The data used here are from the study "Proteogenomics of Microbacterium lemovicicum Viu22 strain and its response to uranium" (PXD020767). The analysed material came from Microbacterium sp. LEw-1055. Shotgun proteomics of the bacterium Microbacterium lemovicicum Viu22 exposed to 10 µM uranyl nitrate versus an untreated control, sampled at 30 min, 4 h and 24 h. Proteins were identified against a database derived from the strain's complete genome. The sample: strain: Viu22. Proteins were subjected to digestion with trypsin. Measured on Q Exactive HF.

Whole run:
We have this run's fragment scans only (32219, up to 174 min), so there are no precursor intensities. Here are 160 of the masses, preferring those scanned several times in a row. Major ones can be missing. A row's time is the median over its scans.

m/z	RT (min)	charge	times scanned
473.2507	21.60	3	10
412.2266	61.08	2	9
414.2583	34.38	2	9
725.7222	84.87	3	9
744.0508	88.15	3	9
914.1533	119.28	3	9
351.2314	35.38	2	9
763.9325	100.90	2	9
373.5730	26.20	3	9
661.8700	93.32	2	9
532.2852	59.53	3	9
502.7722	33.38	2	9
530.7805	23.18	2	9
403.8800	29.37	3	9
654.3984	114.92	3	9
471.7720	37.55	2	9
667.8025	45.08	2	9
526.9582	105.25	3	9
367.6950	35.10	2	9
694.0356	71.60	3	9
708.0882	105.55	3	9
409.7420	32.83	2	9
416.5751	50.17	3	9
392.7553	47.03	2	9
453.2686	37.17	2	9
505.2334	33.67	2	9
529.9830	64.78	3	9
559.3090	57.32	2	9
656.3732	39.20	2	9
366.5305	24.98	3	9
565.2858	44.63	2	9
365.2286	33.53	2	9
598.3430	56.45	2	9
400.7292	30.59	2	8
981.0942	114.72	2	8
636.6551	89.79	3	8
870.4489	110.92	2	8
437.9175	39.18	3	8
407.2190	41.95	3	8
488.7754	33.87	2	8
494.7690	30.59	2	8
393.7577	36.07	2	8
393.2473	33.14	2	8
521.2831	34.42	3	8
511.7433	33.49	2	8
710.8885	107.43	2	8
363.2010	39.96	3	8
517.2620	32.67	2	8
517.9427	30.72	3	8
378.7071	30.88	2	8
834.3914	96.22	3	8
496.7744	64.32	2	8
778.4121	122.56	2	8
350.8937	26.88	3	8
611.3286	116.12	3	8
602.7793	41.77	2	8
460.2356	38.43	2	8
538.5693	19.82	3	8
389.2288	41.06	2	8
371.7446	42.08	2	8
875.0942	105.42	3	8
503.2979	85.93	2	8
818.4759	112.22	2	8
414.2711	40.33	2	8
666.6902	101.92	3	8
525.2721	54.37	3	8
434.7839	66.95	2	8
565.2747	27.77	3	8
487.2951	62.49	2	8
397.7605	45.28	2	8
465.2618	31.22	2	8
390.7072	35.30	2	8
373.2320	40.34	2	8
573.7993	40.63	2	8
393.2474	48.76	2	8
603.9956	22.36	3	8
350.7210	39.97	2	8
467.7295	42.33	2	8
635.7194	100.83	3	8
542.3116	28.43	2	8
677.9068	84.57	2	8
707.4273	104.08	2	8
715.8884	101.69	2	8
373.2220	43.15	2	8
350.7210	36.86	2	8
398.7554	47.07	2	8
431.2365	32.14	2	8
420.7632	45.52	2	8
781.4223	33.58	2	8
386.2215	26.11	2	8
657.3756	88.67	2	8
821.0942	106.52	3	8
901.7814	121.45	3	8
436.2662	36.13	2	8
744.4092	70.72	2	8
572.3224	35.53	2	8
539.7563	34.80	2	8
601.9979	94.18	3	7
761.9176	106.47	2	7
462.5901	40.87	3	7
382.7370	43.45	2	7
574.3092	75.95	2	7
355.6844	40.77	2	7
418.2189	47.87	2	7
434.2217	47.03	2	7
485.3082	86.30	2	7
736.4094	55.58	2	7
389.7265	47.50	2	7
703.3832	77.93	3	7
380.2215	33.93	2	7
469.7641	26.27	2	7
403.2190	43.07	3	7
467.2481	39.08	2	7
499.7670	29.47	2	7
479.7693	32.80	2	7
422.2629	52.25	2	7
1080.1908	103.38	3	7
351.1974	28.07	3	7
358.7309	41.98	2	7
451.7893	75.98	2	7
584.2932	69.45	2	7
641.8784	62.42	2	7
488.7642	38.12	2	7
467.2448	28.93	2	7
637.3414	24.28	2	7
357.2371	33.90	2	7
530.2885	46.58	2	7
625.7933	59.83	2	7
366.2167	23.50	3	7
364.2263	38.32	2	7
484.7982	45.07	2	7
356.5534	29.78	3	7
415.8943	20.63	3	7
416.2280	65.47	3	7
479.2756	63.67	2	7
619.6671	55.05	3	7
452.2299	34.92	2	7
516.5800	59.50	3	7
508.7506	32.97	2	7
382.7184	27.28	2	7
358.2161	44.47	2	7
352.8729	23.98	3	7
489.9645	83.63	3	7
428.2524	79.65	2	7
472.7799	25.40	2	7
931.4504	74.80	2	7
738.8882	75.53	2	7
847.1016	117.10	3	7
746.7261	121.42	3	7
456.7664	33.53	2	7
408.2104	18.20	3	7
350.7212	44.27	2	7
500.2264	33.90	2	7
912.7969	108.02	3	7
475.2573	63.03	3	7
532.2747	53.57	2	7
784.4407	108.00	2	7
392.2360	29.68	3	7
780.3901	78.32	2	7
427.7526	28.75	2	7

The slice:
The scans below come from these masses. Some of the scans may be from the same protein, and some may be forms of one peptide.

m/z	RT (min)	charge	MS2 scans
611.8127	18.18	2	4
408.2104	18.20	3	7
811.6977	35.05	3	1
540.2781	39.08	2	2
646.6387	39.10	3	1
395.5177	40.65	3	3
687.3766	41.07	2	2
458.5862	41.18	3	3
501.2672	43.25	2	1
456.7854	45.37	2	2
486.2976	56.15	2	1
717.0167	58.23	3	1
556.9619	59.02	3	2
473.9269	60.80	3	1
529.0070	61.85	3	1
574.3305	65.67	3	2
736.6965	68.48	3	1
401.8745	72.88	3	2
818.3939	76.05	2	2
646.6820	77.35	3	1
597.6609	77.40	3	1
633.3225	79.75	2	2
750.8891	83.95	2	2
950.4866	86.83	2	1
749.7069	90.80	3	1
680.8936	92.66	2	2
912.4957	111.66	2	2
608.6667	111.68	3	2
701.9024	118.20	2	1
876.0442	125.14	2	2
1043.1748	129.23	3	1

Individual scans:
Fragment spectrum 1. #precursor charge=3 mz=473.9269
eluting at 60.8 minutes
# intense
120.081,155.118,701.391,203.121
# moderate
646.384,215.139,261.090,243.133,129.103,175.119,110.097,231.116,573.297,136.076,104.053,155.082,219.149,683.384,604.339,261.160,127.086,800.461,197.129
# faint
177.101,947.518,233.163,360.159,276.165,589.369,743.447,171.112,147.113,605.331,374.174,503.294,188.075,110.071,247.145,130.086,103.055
Labelled peaks: {"147.113": "y1", "503.294": "y4", "604.339": "y5", "701.391": "y6", "800.461": "y7", "947.518": "y8", "231.116": "b2", "360.159": "b3", "129.103": "y1-H2O", "130.086": "y1-NH3", "683.384": "y6-H2O", "203.121": "a2", "197.129": "VP internal", "215.139": "EI-CO internal", "219.149": "FV-CO internal", "233.163": "IF-CO internal", "243.133": "EI internal", "247.145": "FV internal", "261.090": "ME internal", "261.160": "IF internal", "374.174": "MEI internal", "104.053": "Imm-M", "120.081": "Imm-F"}
Interpretation: VMEIFVPTAERK
ID confidence: 0.99

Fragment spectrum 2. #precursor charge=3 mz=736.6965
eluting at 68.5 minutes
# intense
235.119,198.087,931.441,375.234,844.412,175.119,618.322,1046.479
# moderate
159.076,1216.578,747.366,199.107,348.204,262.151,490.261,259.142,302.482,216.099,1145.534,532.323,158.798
Labelled peaks: {"175.119": "y1", "262.151": "y2", "375.234": "y3", "490.261": "y4", "618.322": "y5", "747.366": "y6", "844.412": "y7", "931.441": "y8", "1046.479": "y9", "1145.534": "y10", "1216.578": "y11", "159.076": "b2", "216.099": "b3", "198.087": "b3-H2O", "235.119": "PH internal", "348.204": "PHL internal", "532.323": "PHLIA internal"}
Interpretation: ASGANMPHLIAVDSPEQDISR
ID confidence: 0.99

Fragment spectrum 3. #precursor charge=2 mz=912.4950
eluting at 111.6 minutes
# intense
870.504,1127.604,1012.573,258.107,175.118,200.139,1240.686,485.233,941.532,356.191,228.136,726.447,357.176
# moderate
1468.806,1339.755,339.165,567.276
Labelled peaks: {"175.118": "y1", "726.447": "y6", "870.504": "y8", "941.532": "y9", "1012.573": "y10", "1127.604": "y11", "1240.686": "y12", "1339.755": "y13", "1468.806": "y14", "228.136": "b2", "356.191": "b3", "485.233": "b4", "339.165": "b3-NH3", "567.276": "b5-NH3", "200.139": "a2", "258.107": "QE internal", "357.176": "QEV internal"}
Interpretation: NLQEVIDAAGSPVELLR
ID confidence: 0.99

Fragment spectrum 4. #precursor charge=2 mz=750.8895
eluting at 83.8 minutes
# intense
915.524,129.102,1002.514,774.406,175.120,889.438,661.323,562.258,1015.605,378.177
Labelled peaks: {"175.120": "y1", "562.258": "y6", "661.323": "y7", "774.406": "y8", "889.438": "y9", "1002.514": "y10"}
Interpretation: VDANVLDIVGTGGDR
ID confidence: 0.90

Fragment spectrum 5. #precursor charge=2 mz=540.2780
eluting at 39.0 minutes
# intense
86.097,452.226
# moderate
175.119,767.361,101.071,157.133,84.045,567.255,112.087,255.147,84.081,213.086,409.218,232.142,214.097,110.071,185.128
Labelled peaks: {"175.119": "y1", "232.142": "y2", "452.226": "y4", "567.255": "y5", "767.361": "y7", "185.128": "b2", "157.133": "a2", "84.045": "Imm-Q-NH3", "86.097": "Imm-L/I", "101.071": "Imm-Q", "112.087": "Imm-R-NH3"}
Interpretation: IAQSLDGYGR
ID confidence: 0.99

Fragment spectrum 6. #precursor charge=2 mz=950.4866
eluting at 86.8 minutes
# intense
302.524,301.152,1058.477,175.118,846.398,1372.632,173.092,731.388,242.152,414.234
Labelled peaks: {"175.118": "y1", "731.388": "y6", "846.398": "y7", "1058.477": "y9", "1372.632": "y12", "173.092": "b2", "301.152": "b3", "414.234": "b4"}
Interpretation: TAQLIISNPDDAAVWER with an M+1 precursor
ID confidence: 0.99

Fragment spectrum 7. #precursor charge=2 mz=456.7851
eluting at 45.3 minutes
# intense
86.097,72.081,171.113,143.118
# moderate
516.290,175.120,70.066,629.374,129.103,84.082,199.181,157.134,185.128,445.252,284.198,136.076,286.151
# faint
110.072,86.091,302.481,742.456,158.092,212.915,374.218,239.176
Labelled peaks: {"175.120": "y1", "374.218": "y3", "445.252": "y4", "516.290": "y5", "629.374": "y6", "742.456": "y7", "171.113": "b2", "284.198": "b3", "158.092": "y1-NH3", "286.151": "y2-NH3", "143.118": "a2", "157.134": "AL-CO internal", "185.128": "AL internal", "72.081": "Imm-V", "86.097": "Imm-L/I"}
Interpretation: VALLAAAQR
ID confidence: 0.99

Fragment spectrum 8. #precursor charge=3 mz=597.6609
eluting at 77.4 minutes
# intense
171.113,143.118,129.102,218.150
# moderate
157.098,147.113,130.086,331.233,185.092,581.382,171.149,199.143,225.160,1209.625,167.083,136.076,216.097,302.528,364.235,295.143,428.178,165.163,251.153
Labelled peaks: {"147.113": "y1", "218.150": "y2", "331.233": "y3", "581.382": "y5", "171.113": "b2", "129.102": "y1-H2O", "130.086": "y1-NH3", "143.118": "a2", "157.098": "PS-CO internal", "167.083": "PS-H2O internal", "185.092": "PS internal", "216.097": "SQ internal", "251.153": "LH internal", "364.235": "LHI internal", "428.178": "PSQD internal"}
Interpretation: VAVPSQDDADVLHIIAK
ID confidence: 0.90
Source protein: 4-hydroxy-3-methylbut-2-en-1-yl diphosphate synthase (flavodoxin) (ispG, A0A147EXR6, Microbacterium testaceum)

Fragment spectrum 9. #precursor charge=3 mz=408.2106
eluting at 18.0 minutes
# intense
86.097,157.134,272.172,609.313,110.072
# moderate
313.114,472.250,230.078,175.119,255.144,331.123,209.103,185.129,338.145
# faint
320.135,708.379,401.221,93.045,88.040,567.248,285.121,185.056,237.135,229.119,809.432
Labelled peaks: {"175.119": "y1", "272.172": "y2", "401.221": "y3", "472.250": "y4", "609.313": "y5", "708.379": "y6", "809.432": "y7", "185.129": "b2", "255.144": "y2-NH3", "157.134": "a2", "209.103": "HA internal", "229.119": "ID internal", "230.078": "DN internal", "237.135": "VH internal", "313.114": "DNT-H2O internal", "320.135": "HAE-H2O internal", "331.123": "DNT internal", "338.145": "HAE internal", "86.097": "Imm-L/I", "88.040": "Imm-D", "110.072": "Imm-H"}
Interpretation: AIDNTVHAEPR
ID confidence: 0.99

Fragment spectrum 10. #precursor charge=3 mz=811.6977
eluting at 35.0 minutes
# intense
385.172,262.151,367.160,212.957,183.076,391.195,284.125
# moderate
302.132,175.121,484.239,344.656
Labelled peaks: {"175.121": "y1", "262.151": "y2", "391.195": "y3", "302.132": "b3", "183.076": "b2-H2O", "284.125": "b3-H2O", "385.172": "b4-H2O", "484.239": "b5-H2O"}
Interpretation: [Acetyl]-SATTVTGTSGEDRSDYTRDESR
ID confidence: 0.60

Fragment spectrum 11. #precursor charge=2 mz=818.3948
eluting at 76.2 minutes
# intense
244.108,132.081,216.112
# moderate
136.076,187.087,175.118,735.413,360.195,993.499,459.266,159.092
Labelled peaks: {"175.118": "y1", "360.195": "y3", "459.266": "y4", "735.413": "y6", "993.499": "y8", "244.108": "b2", "216.112": "a2", "136.076": "Imm-Y", "159.092": "Imm-W"}
Interpretation: GWVDGQEEYLVANR
ID confidence: 0.90

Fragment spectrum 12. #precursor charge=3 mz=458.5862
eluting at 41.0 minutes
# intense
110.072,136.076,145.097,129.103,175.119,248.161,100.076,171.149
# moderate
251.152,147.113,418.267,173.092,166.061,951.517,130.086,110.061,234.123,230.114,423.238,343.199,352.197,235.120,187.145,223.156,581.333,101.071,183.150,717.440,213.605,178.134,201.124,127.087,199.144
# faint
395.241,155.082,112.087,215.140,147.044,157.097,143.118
Labelled peaks: {"147.113": "y1", "248.161": "y2", "418.267": "y4", "581.333": "y5", "951.517": "y9", "173.092": "b2", "423.238": "b4", "129.103": "y1-H2O", "130.086": "y1-NH3", "201.124": "y4-NH3^2", "155.082": "b2-H2O", "145.097": "a2", "395.241": "a4", "187.145": "TL-CO internal", "215.140": "TL internal", "223.156": "LH-CO internal", "235.120": "HP internal", "251.152": "LH internal", "352.197": "TLH internal", "110.072": "Imm-H", "136.076": "Imm-Y"}
Interpretation: ATLHPSSVYGITK
ID confidence: 0.99

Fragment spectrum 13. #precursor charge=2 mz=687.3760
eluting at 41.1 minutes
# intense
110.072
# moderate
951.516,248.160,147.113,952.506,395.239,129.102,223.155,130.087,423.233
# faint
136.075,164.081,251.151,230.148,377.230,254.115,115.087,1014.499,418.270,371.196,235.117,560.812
Same neutral mass as scan 12, at another charge and at about the same time. Shared peaks include that scan's b4, y1, y2, y4 and y9.
Labelled peaks: {"147.113": "y1", "248.160": "y2", "418.270": "y4", "951.516": "y9", "423.233": "b4", "129.102": "y1-H2O", "130.087": "y1-NH3", "230.148": "y2-H2O", "395.239": "a4", "223.155": "LH-CO internal", "235.117": "HP internal", "251.151": "LH internal", "110.072": "Imm-H", "136.075": "Imm-Y"}
Interpretation: ATLHPSSVYGITK
ID confidence: 0.90

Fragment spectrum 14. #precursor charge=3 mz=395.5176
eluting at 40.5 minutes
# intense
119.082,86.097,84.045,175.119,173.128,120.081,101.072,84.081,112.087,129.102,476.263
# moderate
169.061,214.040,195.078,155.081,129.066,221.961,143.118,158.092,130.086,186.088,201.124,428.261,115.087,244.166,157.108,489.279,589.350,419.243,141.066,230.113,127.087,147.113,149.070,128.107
Labelled peaks: nothing assigned
Interpretation: not identified

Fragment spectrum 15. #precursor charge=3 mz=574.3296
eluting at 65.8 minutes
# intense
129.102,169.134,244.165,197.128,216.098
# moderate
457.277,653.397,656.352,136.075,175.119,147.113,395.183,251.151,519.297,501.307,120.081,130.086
Labelled peaks: {"147.113": "y1", "244.165": "y2", "519.297": "y4", "656.352": "y5", "457.277": "b4", "653.397": "b6", "129.102": "y1-H2O", "130.086": "y1-NH3", "120.081": "Imm-F"}
Interpretation: KSQIPVIADIHFQPK
ID confidence: 0.90
Source protein: 4-hydroxy-3-methylbut-2-en-1-yl diphosphate synthase (flavodoxin) (ispG, A0A147EXR6, Microbacterium testaceum)

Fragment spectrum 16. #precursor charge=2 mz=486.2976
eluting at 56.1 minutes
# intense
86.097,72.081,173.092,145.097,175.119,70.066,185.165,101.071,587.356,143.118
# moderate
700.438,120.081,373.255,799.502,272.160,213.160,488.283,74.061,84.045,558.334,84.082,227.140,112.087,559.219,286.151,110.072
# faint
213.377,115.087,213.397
Labelled peaks: {"175.119": "y1", "373.255": "y3", "488.283": "y4", "587.356": "y5", "700.438": "y6", "799.502": "y7", "173.092": "b2", "272.160": "b3", "74.061": "a1", "145.097": "a2", "185.165": "VI-CO internal", "213.160": "VI internal", "72.081": "Imm-V", "86.097": "Imm-L/I", "112.087": "Imm-R-NH3"}
Interpretation: TAVIVDVVR
ID confidence: 0.99

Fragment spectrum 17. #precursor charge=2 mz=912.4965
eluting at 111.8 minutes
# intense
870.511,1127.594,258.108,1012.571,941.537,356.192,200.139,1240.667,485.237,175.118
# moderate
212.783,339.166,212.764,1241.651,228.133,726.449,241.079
Same precursor as scan 3 and at about the same time. Shared peaks include that scan's b4, y1, y6, y8, y9, y10, y11 and y12.
Labelled peaks: {"175.118": "y1", "726.449": "y6", "870.511": "y8", "941.537": "y9", "1012.571": "y10", "1127.594": "y11", "1240.667": "y12", "228.133": "b2", "356.192": "b3", "485.237": "b4", "339.166": "b3-NH3", "200.139": "a2", "258.108": "QE internal"}
Interpretation: NLQEVIDAAGSPVELLR
ID confidence: 0.99

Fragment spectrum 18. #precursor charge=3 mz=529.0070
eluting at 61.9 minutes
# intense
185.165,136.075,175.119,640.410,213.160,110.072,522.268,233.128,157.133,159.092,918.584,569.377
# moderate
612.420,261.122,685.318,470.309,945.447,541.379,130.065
Labelled peaks: {"175.119": "y1", "918.584": "y8", "213.160": "b2", "640.410": "b12-H2O^2", "185.165": "a2", "110.072": "Imm-H"}
Interpretation: VLAVQRPLVLAHLR
ID confidence: 0.40

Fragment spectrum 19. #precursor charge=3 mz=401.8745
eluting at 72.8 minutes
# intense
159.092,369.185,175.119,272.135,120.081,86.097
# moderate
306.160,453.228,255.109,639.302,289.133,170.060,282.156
Labelled peaks: {"175.119": "y1", "306.160": "y2", "453.228": "y3", "639.302": "y4", "272.135": "b2", "369.185": "b3", "289.133": "y2-NH3", "255.109": "b2-NH3", "120.081": "Imm-F", "159.092": "Imm-W"}
Interpretation: DRPPVWFMR
ID confidence: 0.99

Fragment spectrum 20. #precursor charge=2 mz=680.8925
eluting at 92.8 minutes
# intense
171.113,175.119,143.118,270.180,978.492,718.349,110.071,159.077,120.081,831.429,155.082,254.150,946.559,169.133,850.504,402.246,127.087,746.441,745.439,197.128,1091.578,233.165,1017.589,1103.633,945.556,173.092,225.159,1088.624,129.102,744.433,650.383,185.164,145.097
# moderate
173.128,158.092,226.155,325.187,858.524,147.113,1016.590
Labelled peaks: {"147.113": "y1", "650.383": "y6", "850.504": "y8", "1103.633": "y11", "159.077": "b2", "129.102": "y1-H2O", "120.081": "Imm-F"}
Interpretation: TGVGPVTVALATFK
ID confidence: 0.90
Likely interfering peptide: GLVLFISNDNLR (2+), giving b2 171.113, y1 175.119, b3 270.180, y3 402.246, y6 718.349, y7 831.429, y9 1091.578

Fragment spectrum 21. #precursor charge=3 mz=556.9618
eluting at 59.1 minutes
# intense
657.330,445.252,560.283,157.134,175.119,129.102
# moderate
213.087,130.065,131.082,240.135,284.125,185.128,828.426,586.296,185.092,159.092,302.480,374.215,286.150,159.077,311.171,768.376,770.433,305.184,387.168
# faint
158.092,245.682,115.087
Labelled peaks: {"175.119": "y1", "374.215": "y3", "445.252": "y4", "560.283": "y5", "657.330": "y6", "185.128": "b2", "828.426": "b7", "158.092": "y1-NH3", "286.150": "y2-NH3", "157.134": "a2", "185.092": "PD-CO internal", "213.087": "PD internal", "284.125": "PDA internal", "387.168": "EWA internal", "159.092": "Imm-W"}
Interpretation: AIEKEWAALPDAAQR
ID confidence: 0.99

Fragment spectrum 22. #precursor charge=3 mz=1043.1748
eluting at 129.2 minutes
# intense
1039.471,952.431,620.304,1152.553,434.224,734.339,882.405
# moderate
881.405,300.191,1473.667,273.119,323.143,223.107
Labelled peaks: {"434.224": "y4", "734.339": "y7", "881.405": "y8", "952.431": "y9", "1039.471": "y10", "1152.553": "y11", "1473.667": "y14", "300.191": "b3", "273.119": "QSG internal"}
Interpretation: TVVSEGSGDPVQSGQLISYALSAFNADTGEK
ID confidence: 0.90

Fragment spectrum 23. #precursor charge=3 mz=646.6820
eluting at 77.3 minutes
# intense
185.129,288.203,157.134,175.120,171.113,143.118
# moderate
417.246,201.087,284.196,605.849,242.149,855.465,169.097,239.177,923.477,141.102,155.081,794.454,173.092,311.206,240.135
Labelled peaks: {"175.120": "y1", "288.203": "y2", "417.246": "y3", "605.849": "y11^2", "185.129": "b2", "284.196": "b3", "855.465": "y7-NH3", "157.134": "a2", "141.102": "PA-CO internal", "143.118": "AV-CO internal", "169.097": "PA internal", "171.113": "AV internal", "173.092": "AE-CO internal", "201.087": "AE internal", "240.135": "PAA internal", "242.149": "AVA internal"}
Interpretation: IAVAEEDPAAVALRDELR
ID confidence: 0.90

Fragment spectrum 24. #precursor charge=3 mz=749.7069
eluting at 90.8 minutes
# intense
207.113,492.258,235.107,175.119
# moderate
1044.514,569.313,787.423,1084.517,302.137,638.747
Labelled peaks: {"175.119": "y1", "569.313": "y5", "787.423": "y7", "1044.514": "y9", "235.107": "b2", "207.113": "a2", "302.137": "SDV internal"}
Interpretation: YAESDVLGPTAVQEFAGLSHR
ID confidence: 0.90

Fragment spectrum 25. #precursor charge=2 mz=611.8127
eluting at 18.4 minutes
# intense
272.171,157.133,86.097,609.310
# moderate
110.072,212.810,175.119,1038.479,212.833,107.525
Same neutral mass as scan 9, in a different charge state and at about the same time. Recurring here: scan 9's y1, y2 and y5.
Labelled peaks: {"175.119": "y1", "272.171": "y2", "609.310": "y5", "1038.479": "y9", "157.133": "a2", "86.097": "Imm-L/I", "110.072": "Imm-H"}
Interpretation: AIDNTVHAEPR
ID confidence: 0.90

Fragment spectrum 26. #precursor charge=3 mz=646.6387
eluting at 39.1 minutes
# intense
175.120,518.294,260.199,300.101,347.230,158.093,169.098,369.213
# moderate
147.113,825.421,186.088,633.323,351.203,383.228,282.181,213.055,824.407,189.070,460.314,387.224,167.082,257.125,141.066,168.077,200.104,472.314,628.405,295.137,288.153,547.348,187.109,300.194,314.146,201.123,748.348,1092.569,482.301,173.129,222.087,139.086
Labelled peaks: {"175.120": "y1", "518.294": "y4", "633.323": "y5", "748.348": "y6", "257.125": "b3", "314.146": "b4", "158.093": "y1-NH3"}
Interpretation: GAQGMASTTSAARDDLTER
ID confidence: 0.90

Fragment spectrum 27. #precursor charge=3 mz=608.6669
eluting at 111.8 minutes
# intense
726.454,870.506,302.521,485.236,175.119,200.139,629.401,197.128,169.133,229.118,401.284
The same neutral mass as scan 17, in a different charge state and at about the same time. The peaks in common include scan 17's b4, y1, y6 and y8.
Labelled peaks: {"175.119": "y1", "401.284": "y3", "629.401": "y5", "726.454": "y6", "870.506": "y8", "485.236": "b4", "200.139": "a2", "169.133": "PV-CO internal", "197.128": "PV internal", "229.118": "EV internal"}
Interpretation: NLQEVIDAAGSPVELLR
ID confidence: 0.90

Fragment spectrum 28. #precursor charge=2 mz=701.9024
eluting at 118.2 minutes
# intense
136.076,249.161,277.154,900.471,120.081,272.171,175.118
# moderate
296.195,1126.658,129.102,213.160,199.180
Labelled peaks: {"175.118": "y1", "272.171": "y2", "900.471": "y8", "277.154": "b2", "249.161": "a2", "136.076": "Imm-Y"}
Interpretation: LYLLSLLDEAPR
ID confidence: 0.80
Could also be: LYILSLLDEAPR (0.10)
Leucine and isoleucine cannot be told apart here.
Source protein: PadR family transcriptional regulator (NS220_09065, A0A147EXA4, Microbacterium testaceum)

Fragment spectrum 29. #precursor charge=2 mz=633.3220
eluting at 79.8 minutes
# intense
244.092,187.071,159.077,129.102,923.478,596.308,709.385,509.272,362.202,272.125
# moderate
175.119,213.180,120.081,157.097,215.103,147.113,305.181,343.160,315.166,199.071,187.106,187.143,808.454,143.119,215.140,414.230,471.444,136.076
Labelled peaks: {"147.113": "y1", "305.181": "y3", "362.202": "y4", "509.272": "y5", "596.308": "y6", "709.385": "y7", "808.454": "y8", "923.478": "y9", "187.071": "b2", "244.092": "b3", "343.160": "b4", "129.102": "y1-H2O", "159.077": "a2", "315.166": "a4", "157.097": "GV internal", "187.106": "VD-CO internal", "215.103": "VD internal", "272.125": "GVD internal", "120.081": "Imm-F"}
Interpretation: DAGVDVLSFGGTK
ID confidence: 0.99
Source protein: Threonine aldolase (NS220_03560, A0A147EZV4, Microbacterium testaceum)

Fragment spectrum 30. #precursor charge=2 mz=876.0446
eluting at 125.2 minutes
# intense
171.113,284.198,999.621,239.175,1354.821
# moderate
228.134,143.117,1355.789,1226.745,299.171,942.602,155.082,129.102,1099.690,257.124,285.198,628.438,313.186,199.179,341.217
Labelled peaks: {"628.438": "y6", "942.602": "y9", "999.621": "y10", "1226.745": "y13", "1354.821": "y15", "171.113": "b2", "284.198": "b3", "129.102": "y1-H2O", "143.117": "a2", "228.134": "QV internal", "257.124": "GAGA internal", "299.171": "QVA internal"}
Interpretation: VALLGAGAVGSQVAALLLK
ID confidence: 0.90

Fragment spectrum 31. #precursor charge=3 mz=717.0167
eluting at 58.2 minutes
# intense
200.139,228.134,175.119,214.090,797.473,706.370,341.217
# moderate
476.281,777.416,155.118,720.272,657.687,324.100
Labelled peaks: {"175.119": "y1", "476.281": "y4", "706.370": "y6", "777.416": "y7", "228.134": "b2", "341.217": "b3", "200.139": "a2"}
Interpretation: NILVQNC[Carbamidomethyl]ESNAQATETLSR with an M+1 precursor
ID confidence: 0.85

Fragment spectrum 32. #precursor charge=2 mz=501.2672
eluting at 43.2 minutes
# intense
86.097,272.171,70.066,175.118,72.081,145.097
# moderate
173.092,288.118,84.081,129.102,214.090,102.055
Labelled peaks: {"175.118": "y1", "272.171": "y2", "173.092": "b2", "288.118": "b3", "145.097": "a2", "70.066": "Imm-P", "86.097": "Imm-L/I"}
Interpretation: TADILTDPR
ID confidence: 0.99

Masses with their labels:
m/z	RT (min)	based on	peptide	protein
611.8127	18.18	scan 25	AIDNTVHAEPR	-
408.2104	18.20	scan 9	AIDNTVHAEPR	-
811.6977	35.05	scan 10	[Acetyl]-SATTVTGTSGEDRSDYTRDESR (uncertain)	-
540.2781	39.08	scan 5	IAQSLDGYGR	-
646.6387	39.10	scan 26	GAQGMASTTSAARDDLTER	-
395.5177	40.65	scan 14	unknown	-
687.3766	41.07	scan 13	ATLHPSSVYGITK	-
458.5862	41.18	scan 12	ATLHPSSVYGITK	-
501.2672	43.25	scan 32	TADILTDPR	-
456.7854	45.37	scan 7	VALLAAAQR	-
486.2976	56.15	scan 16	TAVIVDVVR	-
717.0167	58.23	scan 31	NILVQNC[Carbamidomethyl]ESNAQATETLSR with an M+1 precursor	-
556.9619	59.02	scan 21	AIEKEWAALPDAAQR	-
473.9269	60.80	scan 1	VMEIFVPTAERK	-
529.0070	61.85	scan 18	VLAVQRPLVLAHLR (only a guess)	-
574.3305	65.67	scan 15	KSQIPVIADIHFQPK	ispG
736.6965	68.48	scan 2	ASGANMPHLIAVDSPEQDISR	-
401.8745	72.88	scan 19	DRPPVWFMR	-
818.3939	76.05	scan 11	GWVDGQEEYLVANR	-
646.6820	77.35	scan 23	IAVAEEDPAAVALRDELR	-
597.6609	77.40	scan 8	VAVPSQDDADVLHIIAK	ispG
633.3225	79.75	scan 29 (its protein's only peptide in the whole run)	DAGVDVLSFGGTK	Threonine aldolase (A0A147EZV4) (rests on one peptide)
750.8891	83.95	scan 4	VDANVLDIVGTGGDR	-
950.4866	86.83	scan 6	TAQLIISNPDDAAVWER with an M+1 precursor	-
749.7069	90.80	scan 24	YAESDVLGPTAVQEFAGLSHR	-
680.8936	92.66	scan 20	TGVGPVTVALATFK	-
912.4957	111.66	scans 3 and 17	NLQEVIDAAGSPVELLR	-
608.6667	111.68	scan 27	NLQEVIDAAGSPVELLR	-
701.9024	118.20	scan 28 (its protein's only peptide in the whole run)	LYLLSLLDEAPR (I or L uncertain)	PadR family transcriptional regulator (A0A147EXA4) (rests on one peptide)
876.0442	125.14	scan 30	VALLGAGAVGSQVAALLLK	-
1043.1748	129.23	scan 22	TVVSEGSGDPVQSGQLISYALSAFNADTGEK	-

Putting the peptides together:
- Scans 8 and 15: 2 peptides of 4-hydroxy-3-methylbut-2-en-1-yl diphosphate synthase (flavodoxin) (ispG, A0A147EXR6, Microbacterium testaceum). These scans cover residues 63-94 of its 376 residues.